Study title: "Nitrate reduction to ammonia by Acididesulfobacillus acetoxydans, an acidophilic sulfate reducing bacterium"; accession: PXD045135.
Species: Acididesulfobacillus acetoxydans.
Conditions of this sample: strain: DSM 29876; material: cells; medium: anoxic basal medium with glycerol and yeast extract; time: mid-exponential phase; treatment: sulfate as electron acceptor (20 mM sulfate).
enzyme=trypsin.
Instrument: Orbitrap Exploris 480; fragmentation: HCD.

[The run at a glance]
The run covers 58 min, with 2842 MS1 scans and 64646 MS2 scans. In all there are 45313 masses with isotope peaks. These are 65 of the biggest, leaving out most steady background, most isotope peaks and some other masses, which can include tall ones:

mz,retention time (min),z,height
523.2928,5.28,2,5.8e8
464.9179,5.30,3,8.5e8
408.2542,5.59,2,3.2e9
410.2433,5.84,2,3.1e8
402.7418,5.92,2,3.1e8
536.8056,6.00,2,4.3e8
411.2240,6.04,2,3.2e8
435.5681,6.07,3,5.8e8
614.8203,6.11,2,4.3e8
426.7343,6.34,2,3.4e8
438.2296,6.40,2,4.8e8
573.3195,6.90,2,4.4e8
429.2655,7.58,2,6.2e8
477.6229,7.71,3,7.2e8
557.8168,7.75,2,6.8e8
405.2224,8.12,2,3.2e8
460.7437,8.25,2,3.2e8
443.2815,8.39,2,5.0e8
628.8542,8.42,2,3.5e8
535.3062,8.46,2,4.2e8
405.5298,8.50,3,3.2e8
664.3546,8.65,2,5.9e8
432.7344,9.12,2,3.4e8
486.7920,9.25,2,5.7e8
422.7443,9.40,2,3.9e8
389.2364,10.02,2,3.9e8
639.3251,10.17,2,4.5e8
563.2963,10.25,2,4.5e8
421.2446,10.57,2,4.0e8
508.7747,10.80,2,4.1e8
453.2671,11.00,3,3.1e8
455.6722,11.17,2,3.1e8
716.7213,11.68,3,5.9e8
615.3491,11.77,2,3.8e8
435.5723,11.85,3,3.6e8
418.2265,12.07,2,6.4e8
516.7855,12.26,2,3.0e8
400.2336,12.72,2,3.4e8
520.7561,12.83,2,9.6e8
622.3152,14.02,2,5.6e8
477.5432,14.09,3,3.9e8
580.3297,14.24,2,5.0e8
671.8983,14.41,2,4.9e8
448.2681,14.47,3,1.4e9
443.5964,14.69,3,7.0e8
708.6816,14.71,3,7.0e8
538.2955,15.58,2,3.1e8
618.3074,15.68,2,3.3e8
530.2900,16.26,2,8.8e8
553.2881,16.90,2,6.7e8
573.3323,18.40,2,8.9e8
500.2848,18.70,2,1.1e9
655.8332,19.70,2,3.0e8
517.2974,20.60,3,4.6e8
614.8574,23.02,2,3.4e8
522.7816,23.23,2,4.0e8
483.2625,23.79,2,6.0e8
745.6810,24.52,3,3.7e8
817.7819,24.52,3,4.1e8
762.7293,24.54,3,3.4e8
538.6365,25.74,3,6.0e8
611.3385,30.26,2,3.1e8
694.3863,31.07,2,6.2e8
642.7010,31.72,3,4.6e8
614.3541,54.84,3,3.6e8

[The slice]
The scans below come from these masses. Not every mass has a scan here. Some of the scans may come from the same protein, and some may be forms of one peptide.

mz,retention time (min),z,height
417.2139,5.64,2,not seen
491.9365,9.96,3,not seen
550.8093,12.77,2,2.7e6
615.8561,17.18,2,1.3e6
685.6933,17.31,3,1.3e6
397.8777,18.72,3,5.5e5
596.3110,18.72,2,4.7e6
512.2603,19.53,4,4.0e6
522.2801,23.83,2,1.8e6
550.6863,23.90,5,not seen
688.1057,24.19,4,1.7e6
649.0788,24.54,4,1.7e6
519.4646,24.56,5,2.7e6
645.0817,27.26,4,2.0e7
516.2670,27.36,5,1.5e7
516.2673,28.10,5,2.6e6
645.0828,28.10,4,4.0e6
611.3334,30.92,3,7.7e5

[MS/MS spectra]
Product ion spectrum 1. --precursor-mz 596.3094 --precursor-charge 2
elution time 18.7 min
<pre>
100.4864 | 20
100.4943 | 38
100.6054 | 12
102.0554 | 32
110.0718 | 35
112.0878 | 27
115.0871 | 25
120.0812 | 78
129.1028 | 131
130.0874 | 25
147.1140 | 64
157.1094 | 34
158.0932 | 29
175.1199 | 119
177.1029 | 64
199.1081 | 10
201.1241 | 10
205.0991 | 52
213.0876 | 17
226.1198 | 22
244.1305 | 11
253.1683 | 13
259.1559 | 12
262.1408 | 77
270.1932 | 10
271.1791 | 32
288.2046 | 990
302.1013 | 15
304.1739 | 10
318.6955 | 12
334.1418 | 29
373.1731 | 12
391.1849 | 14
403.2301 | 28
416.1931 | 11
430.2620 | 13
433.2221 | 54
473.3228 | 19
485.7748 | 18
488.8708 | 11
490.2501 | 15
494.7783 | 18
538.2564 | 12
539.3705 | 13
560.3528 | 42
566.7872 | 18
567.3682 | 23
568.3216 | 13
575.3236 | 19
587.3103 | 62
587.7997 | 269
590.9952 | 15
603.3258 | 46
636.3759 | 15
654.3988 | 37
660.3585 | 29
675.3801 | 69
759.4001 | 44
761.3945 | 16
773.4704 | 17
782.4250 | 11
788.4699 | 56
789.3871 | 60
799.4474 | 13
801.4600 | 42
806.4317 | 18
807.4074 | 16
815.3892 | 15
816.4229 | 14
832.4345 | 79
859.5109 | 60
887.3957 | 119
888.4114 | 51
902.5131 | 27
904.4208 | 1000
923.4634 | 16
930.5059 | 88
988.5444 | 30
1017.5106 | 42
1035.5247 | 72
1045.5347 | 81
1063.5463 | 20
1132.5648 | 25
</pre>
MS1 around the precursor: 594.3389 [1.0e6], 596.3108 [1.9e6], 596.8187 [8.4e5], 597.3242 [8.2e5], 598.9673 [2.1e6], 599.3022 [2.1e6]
Plausible peptides:
1. RFEGIGEDLR - 0.90
Source protein: UPF0701 protein YloC (DEACI_0135, A0A8S0Y4B4)
Peak labels:
m/z 904.4208: b8+
m/z 288.2046: y2+
m/z 587.7997: p-NH3++
m/z 175.1199: y1+
m/z 887.3957: b8-NH3+
m/z 120.0812: imm(F)
m/z 1035.5247: y9+
m/z 587.3103: p-H2O++
m/z 789.3871: b7+
m/z 433.2221: b3+
m/z 603.3258: b5+
m/z 759.4001: y7+
m/z 1017.5106: b9+
m/z 157.1094: y1-H2O+
m/z 102.0554: imm(E)
m/z 271.1791: y2-NH3+
m/z 334.1418: int FEG
m/z 660.3585: b6+
m/z 158.0932: y1-NH3+
m/z 403.2301: y3+
m/z 112.0878: imm(R-NH3)
m/z 761.3945: a7+
m/z 302.1013: int GED
m/z 490.2501: b4+
m/z 416.1931: b3-NH3+
m/z 304.1739: b2+
m/z 270.1932: y2-H2O+

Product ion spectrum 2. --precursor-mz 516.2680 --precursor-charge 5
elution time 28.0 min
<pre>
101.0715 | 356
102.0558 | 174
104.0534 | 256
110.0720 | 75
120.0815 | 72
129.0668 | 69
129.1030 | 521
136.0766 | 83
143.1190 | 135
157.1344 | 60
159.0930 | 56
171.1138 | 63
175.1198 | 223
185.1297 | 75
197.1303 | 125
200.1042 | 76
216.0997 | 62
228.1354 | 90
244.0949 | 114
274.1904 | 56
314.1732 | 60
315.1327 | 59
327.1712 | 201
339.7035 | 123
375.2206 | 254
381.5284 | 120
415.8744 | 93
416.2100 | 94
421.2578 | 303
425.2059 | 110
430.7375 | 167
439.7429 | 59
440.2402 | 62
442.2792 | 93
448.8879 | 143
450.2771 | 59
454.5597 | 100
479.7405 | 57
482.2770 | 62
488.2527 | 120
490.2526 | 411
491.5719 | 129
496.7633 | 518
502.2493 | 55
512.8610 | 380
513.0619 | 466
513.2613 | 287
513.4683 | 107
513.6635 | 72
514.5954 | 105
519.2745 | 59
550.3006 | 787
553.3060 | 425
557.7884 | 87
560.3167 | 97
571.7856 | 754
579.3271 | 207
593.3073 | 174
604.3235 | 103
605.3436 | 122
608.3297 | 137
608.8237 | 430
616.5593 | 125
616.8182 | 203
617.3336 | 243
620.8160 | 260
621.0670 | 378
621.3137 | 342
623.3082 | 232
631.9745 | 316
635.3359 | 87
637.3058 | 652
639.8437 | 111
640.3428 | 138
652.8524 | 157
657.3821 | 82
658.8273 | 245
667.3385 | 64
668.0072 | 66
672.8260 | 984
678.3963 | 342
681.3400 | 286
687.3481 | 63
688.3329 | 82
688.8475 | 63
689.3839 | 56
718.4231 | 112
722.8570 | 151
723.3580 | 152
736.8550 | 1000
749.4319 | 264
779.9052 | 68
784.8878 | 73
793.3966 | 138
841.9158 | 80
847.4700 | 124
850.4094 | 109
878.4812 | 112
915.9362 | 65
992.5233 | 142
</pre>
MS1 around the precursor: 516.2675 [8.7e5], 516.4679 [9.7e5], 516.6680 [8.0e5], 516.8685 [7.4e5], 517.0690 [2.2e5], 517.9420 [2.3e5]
Plausible peptides:
1. PIRPDERDYMAQINEAKEFVR - 0.99
Source protein: Purine nucleoside phosphorylase (DEACI_2543, A0A8S0W8U4)
Peak labels:
m/z 736.8550: b12++
m/z 672.8260: b11++
m/z 550.3006: y4+
m/z 571.7856: b9++
m/z 637.3058: b10++
m/z 496.7633: y8++
m/z 513.0619: p-NH3^5 isotope
m/z 608.8237: y10-NH3++
m/z 553.3060: y9++
m/z 490.2526: b8++
m/z 512.8610: p-NH3^5
m/z 101.0715: imm(Q)
m/z 678.3963: y5+
m/z 421.2578: y3+
m/z 513.2613: p-NH3^5 2nd isotope
m/z 749.4319: y6+
m/z 104.0534: imm(M)
m/z 375.2206: y6++
m/z 617.3336: y10++
m/z 175.1198: y1+
m/z 579.3271: b5+
m/z 327.1712: b8+++
m/z 102.0558: imm(E)
m/z 430.7375: y7-H2O++
m/z 652.8524: y11++
m/z 448.8879: b11+++
m/z 992.5233: y8+
m/z 793.3966: b13++
m/z 608.3297: y10-H2O++
m/z 491.5719: b12+++
m/z 339.7035: y5++
m/z 488.2527: y8-NH3++
m/z 381.5284: b9+++
m/z 244.0949: int NE
m/z 878.4812: y7+
m/z 425.2059: b10+++
m/z 228.1354: int IN
m/z 136.0766: imm(Y)
m/z 200.1042: int AQ
m/z 784.8878: b13-NH3++
m/z 120.0815: imm(F)
m/z 440.2402: y7++ isotope
m/z 482.2770: int IRPD
m/z 216.0997: int NE-CO
m/z 315.1327: int NEA
m/z 439.7429: y7++
m/z 274.1904: y2+
Further peaks fit a co-eluting peptide: ALELYGIPR, charge 2, m/z 516.30; its peaks: b2+ 185.1297, b3+ 314.1732, y4+ 442.2792, y5+ 605.3436, y6+ 718.4231, y7+ 847.4700

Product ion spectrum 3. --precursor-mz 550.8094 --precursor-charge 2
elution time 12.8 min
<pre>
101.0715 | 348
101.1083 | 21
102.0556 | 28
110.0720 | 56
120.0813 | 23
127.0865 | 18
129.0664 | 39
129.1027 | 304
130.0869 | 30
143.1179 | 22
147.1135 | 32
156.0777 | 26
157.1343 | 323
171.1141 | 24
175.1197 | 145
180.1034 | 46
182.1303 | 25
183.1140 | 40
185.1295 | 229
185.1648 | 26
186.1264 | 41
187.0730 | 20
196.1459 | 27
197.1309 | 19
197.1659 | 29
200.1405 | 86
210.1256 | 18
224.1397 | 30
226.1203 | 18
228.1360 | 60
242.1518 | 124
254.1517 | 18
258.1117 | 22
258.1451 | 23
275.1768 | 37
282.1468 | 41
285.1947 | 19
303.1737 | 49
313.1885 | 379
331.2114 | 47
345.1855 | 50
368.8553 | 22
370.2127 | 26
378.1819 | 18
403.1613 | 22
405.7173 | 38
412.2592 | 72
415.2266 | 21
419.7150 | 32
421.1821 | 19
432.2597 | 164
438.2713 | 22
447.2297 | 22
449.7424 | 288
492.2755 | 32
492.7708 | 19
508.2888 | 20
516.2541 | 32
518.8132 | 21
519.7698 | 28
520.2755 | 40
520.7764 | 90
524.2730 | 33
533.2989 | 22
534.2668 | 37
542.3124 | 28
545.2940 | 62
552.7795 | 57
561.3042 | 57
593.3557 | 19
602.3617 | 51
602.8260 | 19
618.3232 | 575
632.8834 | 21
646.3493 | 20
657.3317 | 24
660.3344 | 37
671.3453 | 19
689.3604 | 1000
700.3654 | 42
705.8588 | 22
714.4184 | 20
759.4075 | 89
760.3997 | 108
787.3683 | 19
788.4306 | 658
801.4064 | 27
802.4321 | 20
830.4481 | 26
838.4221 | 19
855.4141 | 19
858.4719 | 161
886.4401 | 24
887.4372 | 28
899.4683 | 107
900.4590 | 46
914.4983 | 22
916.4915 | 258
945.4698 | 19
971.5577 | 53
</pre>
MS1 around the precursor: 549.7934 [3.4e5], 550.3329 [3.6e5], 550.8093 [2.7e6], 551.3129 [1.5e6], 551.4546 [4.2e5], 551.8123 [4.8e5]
Plausible peptides:
1. ALQVAGETGVR - 0.99
Source protein: Purine nucleoside phosphorylase (DEACI_2543, A0A8S0W8U4)
Peak labels:
m/z 689.3604: y7+
m/z 788.4306: y8+
m/z 618.3232: y6+
m/z 313.1885: b3+
m/z 101.0715: imm(Q)
m/z 157.1343: a2+
m/z 449.7424: y9-H2O++
m/z 916.4915: y9+
m/z 185.1295: b2+
m/z 432.2597: y4+
m/z 175.1197: y1+
m/z 242.1518: int LQ
m/z 899.4683: y9-NH3+
m/z 200.1405: int QV-CO
m/z 412.2592: b4+
m/z 228.1360: int QV
m/z 561.3042: y5+
m/z 345.1855: y7++
m/z 331.2114: y3+
m/z 129.0664: int AG
m/z 102.0556: imm(E)
m/z 171.1141: int VA
m/z 258.1451: int TGV
m/z 258.1117: int AGE
m/z 143.1179: int VA-CO
m/z 415.2266: y4-NH3+
m/z 187.0730: int GE
m/z 671.3453: y7-H2O+
m/z 285.1947: a3+

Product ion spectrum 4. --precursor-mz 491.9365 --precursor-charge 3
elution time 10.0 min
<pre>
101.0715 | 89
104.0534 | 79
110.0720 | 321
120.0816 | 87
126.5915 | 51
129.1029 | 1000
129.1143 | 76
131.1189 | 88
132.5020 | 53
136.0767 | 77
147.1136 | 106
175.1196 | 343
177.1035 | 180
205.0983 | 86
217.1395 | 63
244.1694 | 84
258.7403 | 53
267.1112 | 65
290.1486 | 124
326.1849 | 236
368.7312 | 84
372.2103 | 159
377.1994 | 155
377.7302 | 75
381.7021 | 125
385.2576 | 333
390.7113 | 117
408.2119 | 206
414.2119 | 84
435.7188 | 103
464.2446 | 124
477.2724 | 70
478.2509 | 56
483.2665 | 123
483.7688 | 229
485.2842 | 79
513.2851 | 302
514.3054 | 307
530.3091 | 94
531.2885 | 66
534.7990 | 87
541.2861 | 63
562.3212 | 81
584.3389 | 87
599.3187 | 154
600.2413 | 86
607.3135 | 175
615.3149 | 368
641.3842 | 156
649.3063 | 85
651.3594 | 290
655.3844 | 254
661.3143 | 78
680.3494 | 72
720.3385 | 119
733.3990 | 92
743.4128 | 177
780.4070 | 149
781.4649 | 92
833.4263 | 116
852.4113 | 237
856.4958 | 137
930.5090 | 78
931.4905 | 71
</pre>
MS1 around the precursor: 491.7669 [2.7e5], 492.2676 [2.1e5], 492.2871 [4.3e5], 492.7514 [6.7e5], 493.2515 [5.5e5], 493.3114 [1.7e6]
Plausible peptides:
1. RAEGVKLAQDMQK - 0.99
Source protein: UPF0701 protein YloC (DEACI_0135, A0A8S0Y4B4)
Peak labels:
m/z 129.1029: y1-H2O+
m/z 615.3149: y11-NH3++
m/z 513.2851: b5+
m/z 408.2119: y7-H2O++
m/z 641.3842: b6+
m/z 720.3385: y6+
m/z 833.4263: y7+
m/z 147.1136: y1+
m/z 101.0715: imm(Q)
m/z 534.7990: b10++
m/z 649.3063: y5+
m/z 368.7312: b7-H2O++
m/z 414.2119: b4+
m/z 485.2842: a5+
m/z 104.0534: imm(M)
m/z 129.1143: a1+
m/z 377.7302: b7++
m/z 477.2724: b9++
Further peaks fit a co-eluting peptide: GFEHEPLR, charge 2, m/z 492.75; its peaks: y1+ 175.1196, b2+ 205.0983, y3+ 385.2576, y4+ 514.3054, b5+ 600.2413, y5+ 651.3594, y6+ 780.4070

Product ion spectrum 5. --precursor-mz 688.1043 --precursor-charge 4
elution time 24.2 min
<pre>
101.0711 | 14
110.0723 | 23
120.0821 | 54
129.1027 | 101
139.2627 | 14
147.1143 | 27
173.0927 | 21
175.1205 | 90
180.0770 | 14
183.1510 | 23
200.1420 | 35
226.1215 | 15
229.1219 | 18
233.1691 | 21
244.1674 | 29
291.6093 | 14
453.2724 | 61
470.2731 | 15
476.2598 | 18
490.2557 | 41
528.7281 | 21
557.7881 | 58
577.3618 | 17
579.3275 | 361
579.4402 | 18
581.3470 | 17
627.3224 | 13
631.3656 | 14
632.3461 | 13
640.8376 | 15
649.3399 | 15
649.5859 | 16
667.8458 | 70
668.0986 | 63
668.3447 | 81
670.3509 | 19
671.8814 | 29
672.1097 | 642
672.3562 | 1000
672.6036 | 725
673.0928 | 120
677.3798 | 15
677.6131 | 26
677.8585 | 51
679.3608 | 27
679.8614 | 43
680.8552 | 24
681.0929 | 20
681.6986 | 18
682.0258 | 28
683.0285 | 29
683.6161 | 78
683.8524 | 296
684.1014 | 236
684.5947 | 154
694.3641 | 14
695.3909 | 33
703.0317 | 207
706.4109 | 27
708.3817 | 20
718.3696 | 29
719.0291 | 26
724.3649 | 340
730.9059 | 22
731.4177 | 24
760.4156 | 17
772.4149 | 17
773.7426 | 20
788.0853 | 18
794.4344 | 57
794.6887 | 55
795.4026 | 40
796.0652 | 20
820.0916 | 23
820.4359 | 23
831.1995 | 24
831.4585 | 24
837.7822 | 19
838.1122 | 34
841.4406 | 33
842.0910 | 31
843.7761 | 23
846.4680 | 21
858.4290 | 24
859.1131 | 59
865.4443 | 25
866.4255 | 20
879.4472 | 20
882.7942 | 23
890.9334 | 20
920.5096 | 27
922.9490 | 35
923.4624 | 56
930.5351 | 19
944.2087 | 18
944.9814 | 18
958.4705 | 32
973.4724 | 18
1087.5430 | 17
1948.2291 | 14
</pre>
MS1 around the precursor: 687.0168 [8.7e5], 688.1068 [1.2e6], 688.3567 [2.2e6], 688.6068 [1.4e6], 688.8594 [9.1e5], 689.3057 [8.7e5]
Compared with scan 2, the neutral mass is about 172.08 Da heavier. The peaks in common include scan 2's b5+, b8++ and y1+.
Plausible peptides:
1. PIRPDERDYM[Oxidation]AQINEAKEFVRR - 0.99
Source protein: Purine nucleoside phosphorylase (DEACI_2543, A0A8S0W8U4)
Peak labels:
m/z 672.3562: p-CH4SO++++ isotope
m/z 672.6036: p-CH4SO++++ 2nd isotope
m/z 672.1097: p-CH4SO++++
m/z 579.3275: b5+
m/z 724.3649: y17+++
m/z 683.8524: p-NH3++++
m/z 684.1014: p-NH3++++ isotope
m/z 175.1205: y1+
m/z 683.6161: p-H2O++++
m/z 453.2724: y7++
m/z 859.1131: b21+++
m/z 120.0821: imm(F)
m/z 490.2557: b8++
m/z 795.4026: y13-H2O++
m/z 922.9490: b15++
m/z 695.3909: y11++
m/z 958.4705: b16++
m/z 706.4109: y5+
m/z 858.4290: b14++
m/z 183.1510: a2+
m/z 730.9059: y12++
m/z 846.4680: b7-H2O+
m/z 708.3817: b6+
m/z 577.3618: y4+
m/z 101.0711: imm(Q)
m/z 631.3656: y10++

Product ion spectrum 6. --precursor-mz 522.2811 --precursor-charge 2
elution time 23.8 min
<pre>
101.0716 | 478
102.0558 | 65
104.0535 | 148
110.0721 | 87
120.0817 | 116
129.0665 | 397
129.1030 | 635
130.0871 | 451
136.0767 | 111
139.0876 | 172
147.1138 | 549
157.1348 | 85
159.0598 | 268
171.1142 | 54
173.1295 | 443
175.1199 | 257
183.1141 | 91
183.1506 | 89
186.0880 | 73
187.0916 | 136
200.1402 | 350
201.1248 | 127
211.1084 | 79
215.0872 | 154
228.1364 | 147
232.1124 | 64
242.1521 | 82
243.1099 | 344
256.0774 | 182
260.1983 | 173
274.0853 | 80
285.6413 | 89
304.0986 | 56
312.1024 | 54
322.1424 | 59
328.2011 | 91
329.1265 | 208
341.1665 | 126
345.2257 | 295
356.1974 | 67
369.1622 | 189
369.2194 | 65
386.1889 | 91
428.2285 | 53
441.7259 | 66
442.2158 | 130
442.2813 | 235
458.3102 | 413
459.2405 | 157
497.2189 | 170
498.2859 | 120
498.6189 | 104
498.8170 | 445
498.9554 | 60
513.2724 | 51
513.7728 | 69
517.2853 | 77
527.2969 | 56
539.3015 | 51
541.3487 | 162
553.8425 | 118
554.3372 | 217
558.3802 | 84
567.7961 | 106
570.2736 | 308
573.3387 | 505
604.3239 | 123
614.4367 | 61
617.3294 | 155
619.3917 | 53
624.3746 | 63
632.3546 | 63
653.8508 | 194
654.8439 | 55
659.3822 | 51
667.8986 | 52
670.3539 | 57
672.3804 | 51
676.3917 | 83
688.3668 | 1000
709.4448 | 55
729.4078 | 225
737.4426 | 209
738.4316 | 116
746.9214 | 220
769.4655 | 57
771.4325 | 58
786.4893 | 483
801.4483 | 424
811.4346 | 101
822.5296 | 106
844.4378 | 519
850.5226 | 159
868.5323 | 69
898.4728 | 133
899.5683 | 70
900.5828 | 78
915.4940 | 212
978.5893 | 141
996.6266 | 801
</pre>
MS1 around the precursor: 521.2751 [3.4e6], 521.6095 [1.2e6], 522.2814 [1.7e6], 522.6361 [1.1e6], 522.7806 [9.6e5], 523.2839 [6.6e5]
Plausible peptides:
1. GANLDDLGLR - 0.99
Source protein: Purine nucleoside phosphorylase (DEACI_2543, A0A8S0W8U4)
Peak labels:
m/z 688.3668: y6+
m/z 573.3387: y5+
m/z 101.0716: a2+
m/z 801.4483: y7+
m/z 458.3102: y4+
m/z 129.0665: b2+
m/z 243.1099: b3+
m/z 345.2257: y3+
m/z 175.1199: y1+
m/z 915.4940: y8+
m/z 898.4728: y8-NH3+
m/z 328.2011: y3-NH3+
m/z 356.1974: b4+
m/z 670.3539: y6-H2O+
m/z 513.2724: p-H2O++
Further peaks fit a co-eluting peptide: SIDGMVPIGR, charge 2, m/z 522.78; its peaks: b2+ 201.1248, y4+ 442.2813, y5+ 541.3487, y7+ 729.4078, y8+ 844.4378

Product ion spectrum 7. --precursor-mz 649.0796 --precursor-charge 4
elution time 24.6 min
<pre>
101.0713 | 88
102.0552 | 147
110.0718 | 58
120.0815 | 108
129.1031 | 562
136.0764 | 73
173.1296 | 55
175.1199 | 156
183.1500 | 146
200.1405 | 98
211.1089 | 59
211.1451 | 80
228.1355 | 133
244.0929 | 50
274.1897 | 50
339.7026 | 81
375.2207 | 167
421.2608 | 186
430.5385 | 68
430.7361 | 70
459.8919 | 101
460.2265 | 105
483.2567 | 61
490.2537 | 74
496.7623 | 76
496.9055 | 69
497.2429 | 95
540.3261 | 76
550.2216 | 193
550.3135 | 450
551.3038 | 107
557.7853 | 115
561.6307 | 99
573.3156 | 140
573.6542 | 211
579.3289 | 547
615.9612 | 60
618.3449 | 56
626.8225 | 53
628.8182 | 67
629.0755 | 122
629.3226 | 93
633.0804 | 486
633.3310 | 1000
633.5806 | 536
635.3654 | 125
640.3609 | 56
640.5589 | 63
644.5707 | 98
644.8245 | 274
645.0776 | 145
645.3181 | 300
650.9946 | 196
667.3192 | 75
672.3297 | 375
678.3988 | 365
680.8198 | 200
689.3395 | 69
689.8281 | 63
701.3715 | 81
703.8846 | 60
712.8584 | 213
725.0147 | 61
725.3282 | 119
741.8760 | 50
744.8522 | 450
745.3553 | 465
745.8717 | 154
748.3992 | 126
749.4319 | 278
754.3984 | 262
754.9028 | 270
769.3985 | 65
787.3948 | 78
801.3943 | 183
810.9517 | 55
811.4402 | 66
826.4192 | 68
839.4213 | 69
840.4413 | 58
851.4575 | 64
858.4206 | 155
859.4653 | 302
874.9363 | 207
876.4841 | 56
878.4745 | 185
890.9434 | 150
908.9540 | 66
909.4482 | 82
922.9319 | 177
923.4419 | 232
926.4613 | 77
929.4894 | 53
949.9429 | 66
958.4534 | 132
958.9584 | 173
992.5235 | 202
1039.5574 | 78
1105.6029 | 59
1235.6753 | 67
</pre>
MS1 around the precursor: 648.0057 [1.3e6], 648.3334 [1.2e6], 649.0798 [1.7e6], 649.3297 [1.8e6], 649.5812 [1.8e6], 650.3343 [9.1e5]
Against scan 2, this peptide measures about 15.99 Da heavier. Recurring here: that scan's y3+, y5+, y5++, y6+, y6++, y7+, y8+ and y8++. Shifted by that mass, divided by the ion's charge: scan 2's b10+++ to 430.5385, b11++ to 680.8198, b12++ to 744.8522, b12+++ to 496.9055, b13++ to 801.3943.
Plausible peptides:
1. PIRPDERDYM[Oxidation]AQINEAKEFVR - 0.99
Source protein: Purine nucleoside phosphorylase (DEACI_2543, A0A8S0W8U4)
Peak labels:
m/z 633.3310: p-CH4SO++++ isotope
m/z 579.3289: b5+
m/z 633.5806: p-CH4SO++++ 2nd isotope
m/z 633.0804: p-CH4SO++++
m/z 745.3553: b12++ isotope
m/z 744.8522: b12++
m/z 672.3297: y16+++
m/z 678.3988: y5+
m/z 749.4319: y6+
m/z 644.8245: p-NH3++++
m/z 923.4419: b15++ isotope
m/z 992.5235: y8+
m/z 680.8198: b11++
m/z 421.2608: y3+
m/z 878.4745: y7+
m/z 801.3943: b13++
m/z 922.9319: b15++
m/z 958.9584: b16++ isotope
m/z 375.2207: y6++
m/z 175.1199: y1+
m/z 858.4206: b14++
m/z 102.0552: imm(E)
m/z 183.1500: a2+
m/z 645.0776: p-NH3++++ isotope
m/z 958.4534: b16++
m/z 120.0815: imm(F)
m/z 460.2265: int M[Oxidation]AQI
m/z 644.5707: p-H2O++++
m/z 497.2429: b12+++ isotope
m/z 629.3226: y15+++
m/z 101.0713: imm(Q)
m/z 339.7026: y5++
m/z 211.1451: b2+
m/z 496.7623: y8++
m/z 490.2537: b8++
m/z 136.0764: imm(Y)
m/z 430.7361: y7-H2O++
m/z 496.9055: b12+++
m/z 430.5385: b10+++
m/z 949.9429: b16-NH3++
m/z 725.0147: b18+++
m/z 1105.6029: y9+
m/z 274.1897: y2+

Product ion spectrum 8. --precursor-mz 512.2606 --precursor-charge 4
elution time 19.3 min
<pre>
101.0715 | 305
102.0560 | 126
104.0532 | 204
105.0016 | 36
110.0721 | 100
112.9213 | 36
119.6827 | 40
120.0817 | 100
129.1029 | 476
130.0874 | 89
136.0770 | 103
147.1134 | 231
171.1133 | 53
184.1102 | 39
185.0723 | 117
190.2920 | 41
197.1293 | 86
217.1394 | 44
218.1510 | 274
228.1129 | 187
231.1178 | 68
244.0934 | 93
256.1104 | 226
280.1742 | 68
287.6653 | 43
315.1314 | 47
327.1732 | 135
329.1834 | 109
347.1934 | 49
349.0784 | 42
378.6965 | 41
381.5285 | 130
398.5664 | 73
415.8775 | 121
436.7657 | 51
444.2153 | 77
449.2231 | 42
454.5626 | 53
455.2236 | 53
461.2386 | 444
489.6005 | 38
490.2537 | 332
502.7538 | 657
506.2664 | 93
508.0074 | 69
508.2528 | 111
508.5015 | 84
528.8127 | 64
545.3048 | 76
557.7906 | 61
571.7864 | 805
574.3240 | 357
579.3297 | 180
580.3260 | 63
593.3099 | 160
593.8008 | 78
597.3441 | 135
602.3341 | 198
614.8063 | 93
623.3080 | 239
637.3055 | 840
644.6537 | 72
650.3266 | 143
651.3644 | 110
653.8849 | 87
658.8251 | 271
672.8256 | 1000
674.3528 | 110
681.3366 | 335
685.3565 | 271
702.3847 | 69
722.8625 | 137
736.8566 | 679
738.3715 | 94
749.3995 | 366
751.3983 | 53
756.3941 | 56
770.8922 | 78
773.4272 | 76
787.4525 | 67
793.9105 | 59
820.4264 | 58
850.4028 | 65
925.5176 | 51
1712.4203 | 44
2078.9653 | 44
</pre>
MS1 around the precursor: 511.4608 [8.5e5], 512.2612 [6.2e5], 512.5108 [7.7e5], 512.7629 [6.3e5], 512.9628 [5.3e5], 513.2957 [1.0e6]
Relative to scan 2, the neutral mass is about 531.29 Da lighter. Recurring here: scan 2's b5+, b8++, b8+++, b9++, b9+++, b10++, b11++ and b12++. Shifted by that mass, divided by the ion's charge: scan 2's y7+ to 347.1934 (y3+ here), y8+ to 461.2386 (y4+ here), y9++ to 287.6653 (y5++ here).
Plausible peptides:
1. PIRPDERDYMAQINEAK - 0.99
Source protein: Purine nucleoside phosphorylase (DEACI_2543, A0A8S0W8U4)
Peak labels:
m/z 672.8256: b11++
m/z 637.3055: b10++
m/z 571.7864: b9++
m/z 736.8566: b12++
m/z 129.1029: y1-H2O+
m/z 461.2386: y4+
m/z 574.3240: y5+
m/z 490.2537: b8++
m/z 101.0715: imm(Q)
m/z 218.1510: y2+
m/z 685.3565: y6-NH3+
m/z 147.1134: y1+
m/z 104.0532: imm(M)
m/z 579.3297: b5+
m/z 650.3266: y16+++
m/z 327.1732: b8+++
m/z 381.5285: b9+++
m/z 102.0560: imm(E)
m/z 329.1834: y3-H2O+
m/z 136.0770: imm(Y)
m/z 244.0934: int NE
m/z 130.0874: y1-NH3+
m/z 444.2153: y4-NH3+
m/z 773.4272: y7+
m/z 702.3847: y6+
m/z 508.0074: p-NH3++++
m/z 756.3941: y7-NH3+
m/z 347.1934: y3+
m/z 315.1314: int NEA
m/z 287.6653: y5++
m/z 378.6965: y7-NH3++

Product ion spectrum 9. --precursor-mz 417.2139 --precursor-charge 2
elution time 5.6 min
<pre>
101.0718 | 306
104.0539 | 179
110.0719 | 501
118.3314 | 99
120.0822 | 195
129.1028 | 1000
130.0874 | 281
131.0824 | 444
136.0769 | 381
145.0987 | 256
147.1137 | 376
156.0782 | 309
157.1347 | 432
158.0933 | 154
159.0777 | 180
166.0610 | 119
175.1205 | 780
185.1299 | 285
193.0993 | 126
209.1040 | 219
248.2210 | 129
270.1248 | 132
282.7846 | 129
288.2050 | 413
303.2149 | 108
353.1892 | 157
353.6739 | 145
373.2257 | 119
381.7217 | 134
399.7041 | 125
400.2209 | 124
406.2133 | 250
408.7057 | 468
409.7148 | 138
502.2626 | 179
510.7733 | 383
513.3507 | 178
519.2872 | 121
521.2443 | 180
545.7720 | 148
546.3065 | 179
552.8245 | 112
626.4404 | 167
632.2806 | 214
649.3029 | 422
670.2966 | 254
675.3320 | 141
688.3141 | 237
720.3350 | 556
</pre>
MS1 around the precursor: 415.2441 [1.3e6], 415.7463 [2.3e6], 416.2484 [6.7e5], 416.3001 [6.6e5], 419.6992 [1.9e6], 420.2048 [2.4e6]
Against scan 4, the neutral mass is about 640.37 Da lighter. Shared peaks include scan 4's y1+, y5+ and y6+.
Plausible peptides:
1. LAQDMQK - 0.98
Source protein: UPF0701 protein YloC (DEACI_0135, A0A8S0Y4B4)
Peak labels:
m/z 129.1028: y1-H2O+
m/z 720.3350: y6+
m/z 408.7057: p-NH3++
m/z 157.1347: a2+
m/z 649.3029: y5+
m/z 147.1137: y1+
m/z 101.0718: imm(Q)
m/z 185.1299: b2+
m/z 130.0874: y1-NH3+
m/z 670.2966: b6-NH3+
m/z 406.2133: y3+
m/z 632.2806: y5-NH3+
m/z 521.2443: y4+
m/z 104.0539: imm(M)

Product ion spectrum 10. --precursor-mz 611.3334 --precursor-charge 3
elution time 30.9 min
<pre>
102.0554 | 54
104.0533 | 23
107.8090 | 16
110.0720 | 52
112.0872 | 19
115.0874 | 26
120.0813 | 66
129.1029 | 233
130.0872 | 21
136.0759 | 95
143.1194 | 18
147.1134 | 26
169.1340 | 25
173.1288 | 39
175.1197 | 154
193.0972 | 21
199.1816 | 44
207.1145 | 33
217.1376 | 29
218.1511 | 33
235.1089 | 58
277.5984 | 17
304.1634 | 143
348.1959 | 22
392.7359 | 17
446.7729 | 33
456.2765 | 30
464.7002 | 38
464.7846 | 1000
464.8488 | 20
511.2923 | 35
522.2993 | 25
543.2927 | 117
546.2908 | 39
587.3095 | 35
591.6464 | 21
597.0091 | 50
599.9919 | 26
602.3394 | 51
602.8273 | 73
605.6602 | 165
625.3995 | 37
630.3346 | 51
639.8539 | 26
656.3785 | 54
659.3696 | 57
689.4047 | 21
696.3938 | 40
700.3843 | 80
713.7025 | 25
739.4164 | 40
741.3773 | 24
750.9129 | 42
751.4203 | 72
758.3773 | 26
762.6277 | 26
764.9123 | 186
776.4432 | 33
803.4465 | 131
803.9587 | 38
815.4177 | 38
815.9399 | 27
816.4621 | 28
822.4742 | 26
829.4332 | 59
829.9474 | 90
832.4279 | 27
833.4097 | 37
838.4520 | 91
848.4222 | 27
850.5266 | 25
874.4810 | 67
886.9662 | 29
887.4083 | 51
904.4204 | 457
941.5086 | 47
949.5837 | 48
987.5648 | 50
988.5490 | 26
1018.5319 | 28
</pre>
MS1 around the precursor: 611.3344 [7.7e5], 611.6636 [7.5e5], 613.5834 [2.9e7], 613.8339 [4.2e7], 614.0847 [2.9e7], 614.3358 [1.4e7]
Plausible peptides:
1. RFEGIGEDLRLIEER - 0.99
Source protein: UPF0701 protein YloC (DEACI_0135, A0A8S0Y4B4)
Peak labels:
m/z 464.7846: y7++
m/z 904.4204: b8+
m/z 764.9123: b13++
m/z 605.6602: p-NH3+++
m/z 175.1197: y1+
m/z 304.1634: y2+
m/z 700.3843: b12++
m/z 120.0813: imm(F)
m/z 829.4332: b14++
m/z 659.3696: y5+
m/z 102.0554: imm(E)
m/z 546.2908: y4+
m/z 587.3095: b10++
m/z 456.2765: y7-NH3++
m/z 522.2993: y8++
m/z 112.0872: imm(R-NH3)
Further peaks fit a co-eluting peptide: YALAFIPAEAR, charge 2, m/z 611.34; its peaks: b2+ 235.1089, b3+ 348.1959, y5+ 543.2927, y6+ 656.3785, b7+ 776.4432, y7+ 803.4465, y8+ 874.4810, y9+ 987.5648

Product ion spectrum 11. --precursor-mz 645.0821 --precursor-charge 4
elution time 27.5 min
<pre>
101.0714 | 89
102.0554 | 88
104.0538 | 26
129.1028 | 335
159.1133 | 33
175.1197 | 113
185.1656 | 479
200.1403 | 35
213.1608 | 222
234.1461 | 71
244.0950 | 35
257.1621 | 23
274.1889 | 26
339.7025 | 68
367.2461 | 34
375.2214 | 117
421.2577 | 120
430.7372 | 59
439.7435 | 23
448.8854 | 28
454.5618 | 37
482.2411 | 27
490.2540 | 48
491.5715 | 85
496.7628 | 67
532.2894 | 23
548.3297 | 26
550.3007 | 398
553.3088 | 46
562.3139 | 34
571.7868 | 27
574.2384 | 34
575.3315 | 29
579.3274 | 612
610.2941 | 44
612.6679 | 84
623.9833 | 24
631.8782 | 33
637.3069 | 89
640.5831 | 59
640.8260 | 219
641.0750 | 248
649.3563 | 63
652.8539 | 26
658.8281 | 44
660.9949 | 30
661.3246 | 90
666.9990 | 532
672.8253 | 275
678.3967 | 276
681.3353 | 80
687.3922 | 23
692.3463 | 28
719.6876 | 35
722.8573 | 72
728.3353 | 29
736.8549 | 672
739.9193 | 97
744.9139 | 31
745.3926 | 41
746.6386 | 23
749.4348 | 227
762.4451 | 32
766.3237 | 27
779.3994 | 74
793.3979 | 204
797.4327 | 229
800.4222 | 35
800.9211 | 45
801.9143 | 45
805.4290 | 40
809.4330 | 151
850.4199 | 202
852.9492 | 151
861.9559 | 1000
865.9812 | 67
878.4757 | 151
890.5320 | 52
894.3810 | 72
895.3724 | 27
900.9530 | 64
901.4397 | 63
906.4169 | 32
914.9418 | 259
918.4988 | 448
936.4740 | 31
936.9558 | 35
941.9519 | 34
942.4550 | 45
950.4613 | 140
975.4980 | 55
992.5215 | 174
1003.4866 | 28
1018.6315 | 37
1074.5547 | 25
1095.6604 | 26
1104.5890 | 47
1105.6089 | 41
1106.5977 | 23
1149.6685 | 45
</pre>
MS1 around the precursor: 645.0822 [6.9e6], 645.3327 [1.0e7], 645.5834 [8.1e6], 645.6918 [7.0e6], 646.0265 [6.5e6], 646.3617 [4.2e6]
The same neutral mass as scan 2, at another charge. Shared peaks include scan 2's y6+, y6++, y7+, y7++, y8+, y8++, y9++ and y11++.
Plausible peptides:
1. PIRPDERDYMAQINEAKEFVR - 0.99
Source protein: Purine nucleoside phosphorylase (DEACI_2543, A0A8S0W8U4)
Peak labels:
m/z 736.8549: b12++
m/z 579.3274: b5+
m/z 666.9990: y16+++
m/z 550.3007: y4+
m/z 678.3967: y5+
m/z 672.8253: b11++
m/z 914.9418: b15++
m/z 641.0750: p-NH3++++ isotope
m/z 749.4348: y6+
m/z 640.8260: p-NH3++++
m/z 793.3979: b13++
m/z 850.4199: b14++
m/z 992.5215: y8+
m/z 878.4757: y7+
m/z 950.4613: b16++
m/z 421.2577: y3+
m/z 375.2214: y6++
m/z 175.1197: y1+
m/z 637.3069: b10++
m/z 101.0714: imm(Q)
m/z 102.0554: imm(E)
m/z 491.5715: b12+++
m/z 339.7025: y5++
m/z 496.7628: y8++
m/z 640.5831: p-H2O++++
m/z 430.7372: y7-H2O++
m/z 975.4980: y8-NH3+
m/z 490.2540: b8++
m/z 553.3088: y9++
m/z 942.4550: b16-NH3++ isotope
m/z 610.2941: b15+++
m/z 1105.6089: y9+
m/z 200.1403: int AK
m/z 719.6876: b18+++
m/z 244.0950: int NE
m/z 941.9519: b16-NH3++
m/z 367.2461: b3+
m/z 728.3353: b12-NH3++
m/z 448.8854: b11+++
m/z 571.7868: b9++
m/z 274.1889: y2+
m/z 104.0538: imm(M)
m/z 652.8539: y11++
m/z 623.9833: y15+++
m/z 439.7435: y7++
m/z 532.2894: y4-H2O+
m/z 257.1621: y2-NH3+
Further peaks fit a co-eluting peptide: VLEDSEIMKKISSLQKS, charge 3, m/z 645.69; its peaks: b2+ 213.1608, y2+ 234.1461, y6+ 649.3563, y7+ 762.4451, y8+ 890.5320, y9+ 1018.6315, y10+ 1149.6685

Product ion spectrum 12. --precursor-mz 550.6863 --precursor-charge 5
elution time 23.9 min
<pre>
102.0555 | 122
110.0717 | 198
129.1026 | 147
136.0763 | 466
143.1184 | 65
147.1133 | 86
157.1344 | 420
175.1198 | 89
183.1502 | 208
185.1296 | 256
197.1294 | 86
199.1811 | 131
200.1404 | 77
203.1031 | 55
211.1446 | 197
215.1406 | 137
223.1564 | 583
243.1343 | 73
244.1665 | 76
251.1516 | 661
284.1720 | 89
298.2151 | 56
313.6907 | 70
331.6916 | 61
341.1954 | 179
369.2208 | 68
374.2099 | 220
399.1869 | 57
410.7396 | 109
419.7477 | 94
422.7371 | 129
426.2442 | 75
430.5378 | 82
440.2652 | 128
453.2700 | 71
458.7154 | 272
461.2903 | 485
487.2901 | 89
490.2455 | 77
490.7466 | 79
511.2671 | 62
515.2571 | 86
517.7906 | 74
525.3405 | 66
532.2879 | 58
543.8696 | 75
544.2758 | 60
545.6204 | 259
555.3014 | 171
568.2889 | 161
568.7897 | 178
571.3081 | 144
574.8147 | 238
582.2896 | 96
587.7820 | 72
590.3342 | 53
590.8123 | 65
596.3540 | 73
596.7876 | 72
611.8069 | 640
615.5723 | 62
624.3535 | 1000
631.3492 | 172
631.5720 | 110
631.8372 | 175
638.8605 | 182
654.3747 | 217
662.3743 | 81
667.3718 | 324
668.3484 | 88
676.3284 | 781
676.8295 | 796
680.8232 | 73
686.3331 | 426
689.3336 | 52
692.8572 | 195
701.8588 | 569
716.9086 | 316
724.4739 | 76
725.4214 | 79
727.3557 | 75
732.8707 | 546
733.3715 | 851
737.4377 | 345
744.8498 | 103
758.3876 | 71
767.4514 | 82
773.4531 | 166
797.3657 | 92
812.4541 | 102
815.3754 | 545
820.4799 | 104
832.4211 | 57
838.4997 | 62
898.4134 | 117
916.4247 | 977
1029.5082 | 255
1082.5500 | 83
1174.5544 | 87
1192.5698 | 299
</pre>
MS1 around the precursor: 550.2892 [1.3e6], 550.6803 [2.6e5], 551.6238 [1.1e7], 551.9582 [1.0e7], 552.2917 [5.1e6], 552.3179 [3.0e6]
The same neutral mass as scan 5, in a different charge state and at about the same time. Recurring here: that scan's b8++, y1+ and y7++.
Plausible peptides:
1. PIRPDERDYM[Oxidation]AQINEAKEFVRR - 0.90
Source protein: Purine nucleoside phosphorylase (DEACI_2543, A0A8S0W8U4)
Peak labels:
m/z 136.0763: imm(Y)
m/z 574.8147: y9++
m/z 183.1502: a2+
m/z 211.1446: b2+
m/z 631.3492: y10++
m/z 102.0555: imm(E)
m/z 744.8498: b12++
m/z 175.1198: y1+
m/z 430.5378: b10+++
m/z 490.7466: b8++ isotope
m/z 490.2455: b8++
m/z 517.7906: y8++
m/z 680.8232: b11++
m/z 453.2700: y7++
Further peaks fit a co-eluting peptide: HIPIYLTEDMVGHK, charge 3, m/z 551.62; its peaks: y1+ 147.1133, b2+ 251.1516, y2+ 284.1720, y3+ 341.1954, y4+ 440.2652, b4+ 461.2903, b5+ 624.3535, y6+ 686.3331, b6+ 737.4377, y7+ 815.3754, y8+ 916.4247, y9+ 1029.5082, b9+ 1082.5500, y10+ 1192.5698

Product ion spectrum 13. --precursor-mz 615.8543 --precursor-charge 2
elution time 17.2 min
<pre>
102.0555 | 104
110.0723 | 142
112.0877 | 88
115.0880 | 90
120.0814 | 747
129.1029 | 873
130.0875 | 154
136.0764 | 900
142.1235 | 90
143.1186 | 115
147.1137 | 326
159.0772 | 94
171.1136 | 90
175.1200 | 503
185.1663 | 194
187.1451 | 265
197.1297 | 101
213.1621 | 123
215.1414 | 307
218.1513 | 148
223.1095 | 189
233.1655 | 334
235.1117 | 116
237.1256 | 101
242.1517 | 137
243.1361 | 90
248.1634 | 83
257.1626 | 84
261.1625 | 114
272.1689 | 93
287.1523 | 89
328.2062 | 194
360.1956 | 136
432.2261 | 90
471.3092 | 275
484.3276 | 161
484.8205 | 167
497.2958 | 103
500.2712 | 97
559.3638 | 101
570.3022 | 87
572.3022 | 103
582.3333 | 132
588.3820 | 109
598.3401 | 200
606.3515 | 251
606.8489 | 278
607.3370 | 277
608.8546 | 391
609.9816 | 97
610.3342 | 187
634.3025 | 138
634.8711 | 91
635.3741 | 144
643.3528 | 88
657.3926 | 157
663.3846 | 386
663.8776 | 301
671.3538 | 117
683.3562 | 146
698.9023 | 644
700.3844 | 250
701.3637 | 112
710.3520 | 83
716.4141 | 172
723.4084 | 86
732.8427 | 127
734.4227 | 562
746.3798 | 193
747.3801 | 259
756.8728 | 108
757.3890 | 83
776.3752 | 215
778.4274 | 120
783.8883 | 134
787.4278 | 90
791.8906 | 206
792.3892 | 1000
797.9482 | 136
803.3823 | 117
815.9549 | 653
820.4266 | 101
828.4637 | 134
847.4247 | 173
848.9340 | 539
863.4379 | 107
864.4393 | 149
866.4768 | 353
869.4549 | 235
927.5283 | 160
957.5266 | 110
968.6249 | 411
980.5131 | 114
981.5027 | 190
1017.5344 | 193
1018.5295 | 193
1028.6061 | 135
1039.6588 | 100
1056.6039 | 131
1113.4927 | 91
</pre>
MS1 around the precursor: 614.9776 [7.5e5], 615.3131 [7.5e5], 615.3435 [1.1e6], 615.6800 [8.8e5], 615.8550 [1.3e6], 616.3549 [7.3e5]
Plausible peptides:
1. FRVTGGEPLVR - 0.90
Source protein: GTP 3',8-cyclase (moaA, A0A8S0X4F2)
Peak labels:
m/z 120.0814: imm(F)
m/z 175.1200: y1+
m/z 606.8489: p-H2O++
m/z 607.3370: p-NH3++
m/z 747.3801: b7+
m/z 484.3276: y4+
m/z 927.5283: y9+
m/z 828.4637: y8+
m/z 1056.6039: b10+
m/z 957.5266: b9+
m/z 102.0555: imm(E)
m/z 287.1523: b2-NH3+
m/z 112.0877: imm(R-NH3)
m/z 257.1626: y2-NH3+

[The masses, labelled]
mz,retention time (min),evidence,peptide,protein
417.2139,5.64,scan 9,LAQDMQK,UPF0701 protein YloC (A0A8S0Y4B4)
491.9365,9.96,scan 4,RAEGVKLAQDMQK,UPF0701 protein YloC (A0A8S0Y4B4)
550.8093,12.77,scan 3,ALQVAGETGVR,Purine nucleoside phosphorylase (A0A8S0W8U4)
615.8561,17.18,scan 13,FRVTGGEPLVR,moaA
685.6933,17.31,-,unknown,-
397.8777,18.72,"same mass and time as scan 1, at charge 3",RFEGIGEDLR,UPF0701 protein YloC (A0A8S0Y4B4)
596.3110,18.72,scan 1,RFEGIGEDLR,UPF0701 protein YloC (A0A8S0Y4B4)
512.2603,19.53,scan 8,PIRPDERDYMAQINEAK,Purine nucleoside phosphorylase (A0A8S0W8U4)
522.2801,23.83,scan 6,GANLDDLGLR,Purine nucleoside phosphorylase (A0A8S0W8U4)
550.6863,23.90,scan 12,PIRPDERDYM[Oxidation]AQINEAKEFVRR,Purine nucleoside phosphorylase (A0A8S0W8U4)
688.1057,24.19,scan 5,PIRPDERDYM[Oxidation]AQINEAKEFVRR,Purine nucleoside phosphorylase (A0A8S0W8U4)
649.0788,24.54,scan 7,PIRPDERDYM[Oxidation]AQINEAKEFVR,Purine nucleoside phosphorylase (A0A8S0W8U4)
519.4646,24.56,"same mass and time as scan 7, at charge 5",PIRPDERDYM[Oxidation]AQINEAKEFVR,Purine nucleoside phosphorylase (A0A8S0W8U4)
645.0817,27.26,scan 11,PIRPDERDYMAQINEAKEFVR,Purine nucleoside phosphorylase (A0A8S0W8U4)
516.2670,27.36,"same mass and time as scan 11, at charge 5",PIRPDERDYMAQINEAKEFVR,Purine nucleoside phosphorylase (A0A8S0W8U4)
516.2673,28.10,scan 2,PIRPDERDYMAQINEAKEFVR,Purine nucleoside phosphorylase (A0A8S0W8U4)
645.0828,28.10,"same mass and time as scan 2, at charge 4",PIRPDERDYMAQINEAKEFVR,Purine nucleoside phosphorylase (A0A8S0W8U4)
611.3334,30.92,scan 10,RFEGIGEDLRLIEER,UPF0701 protein YloC (A0A8S0Y4B4)

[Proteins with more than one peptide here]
- Scans 1, 4, 9 and 10: 4 peptides of UPF0701 protein YloC (DEACI_0135, A0A8S0Y4B4). These scans cover residues 149-176 of its 292 residues.
- Scans 2, 3, 5, 6, 7, 8, 11 and 12: 5 peptides of Purine nucleoside phosphorylase (DEACI_2543, A0A8S0W8U4). These scans cover residues 2-23, 150-159 and 175-185 of its 279 residues.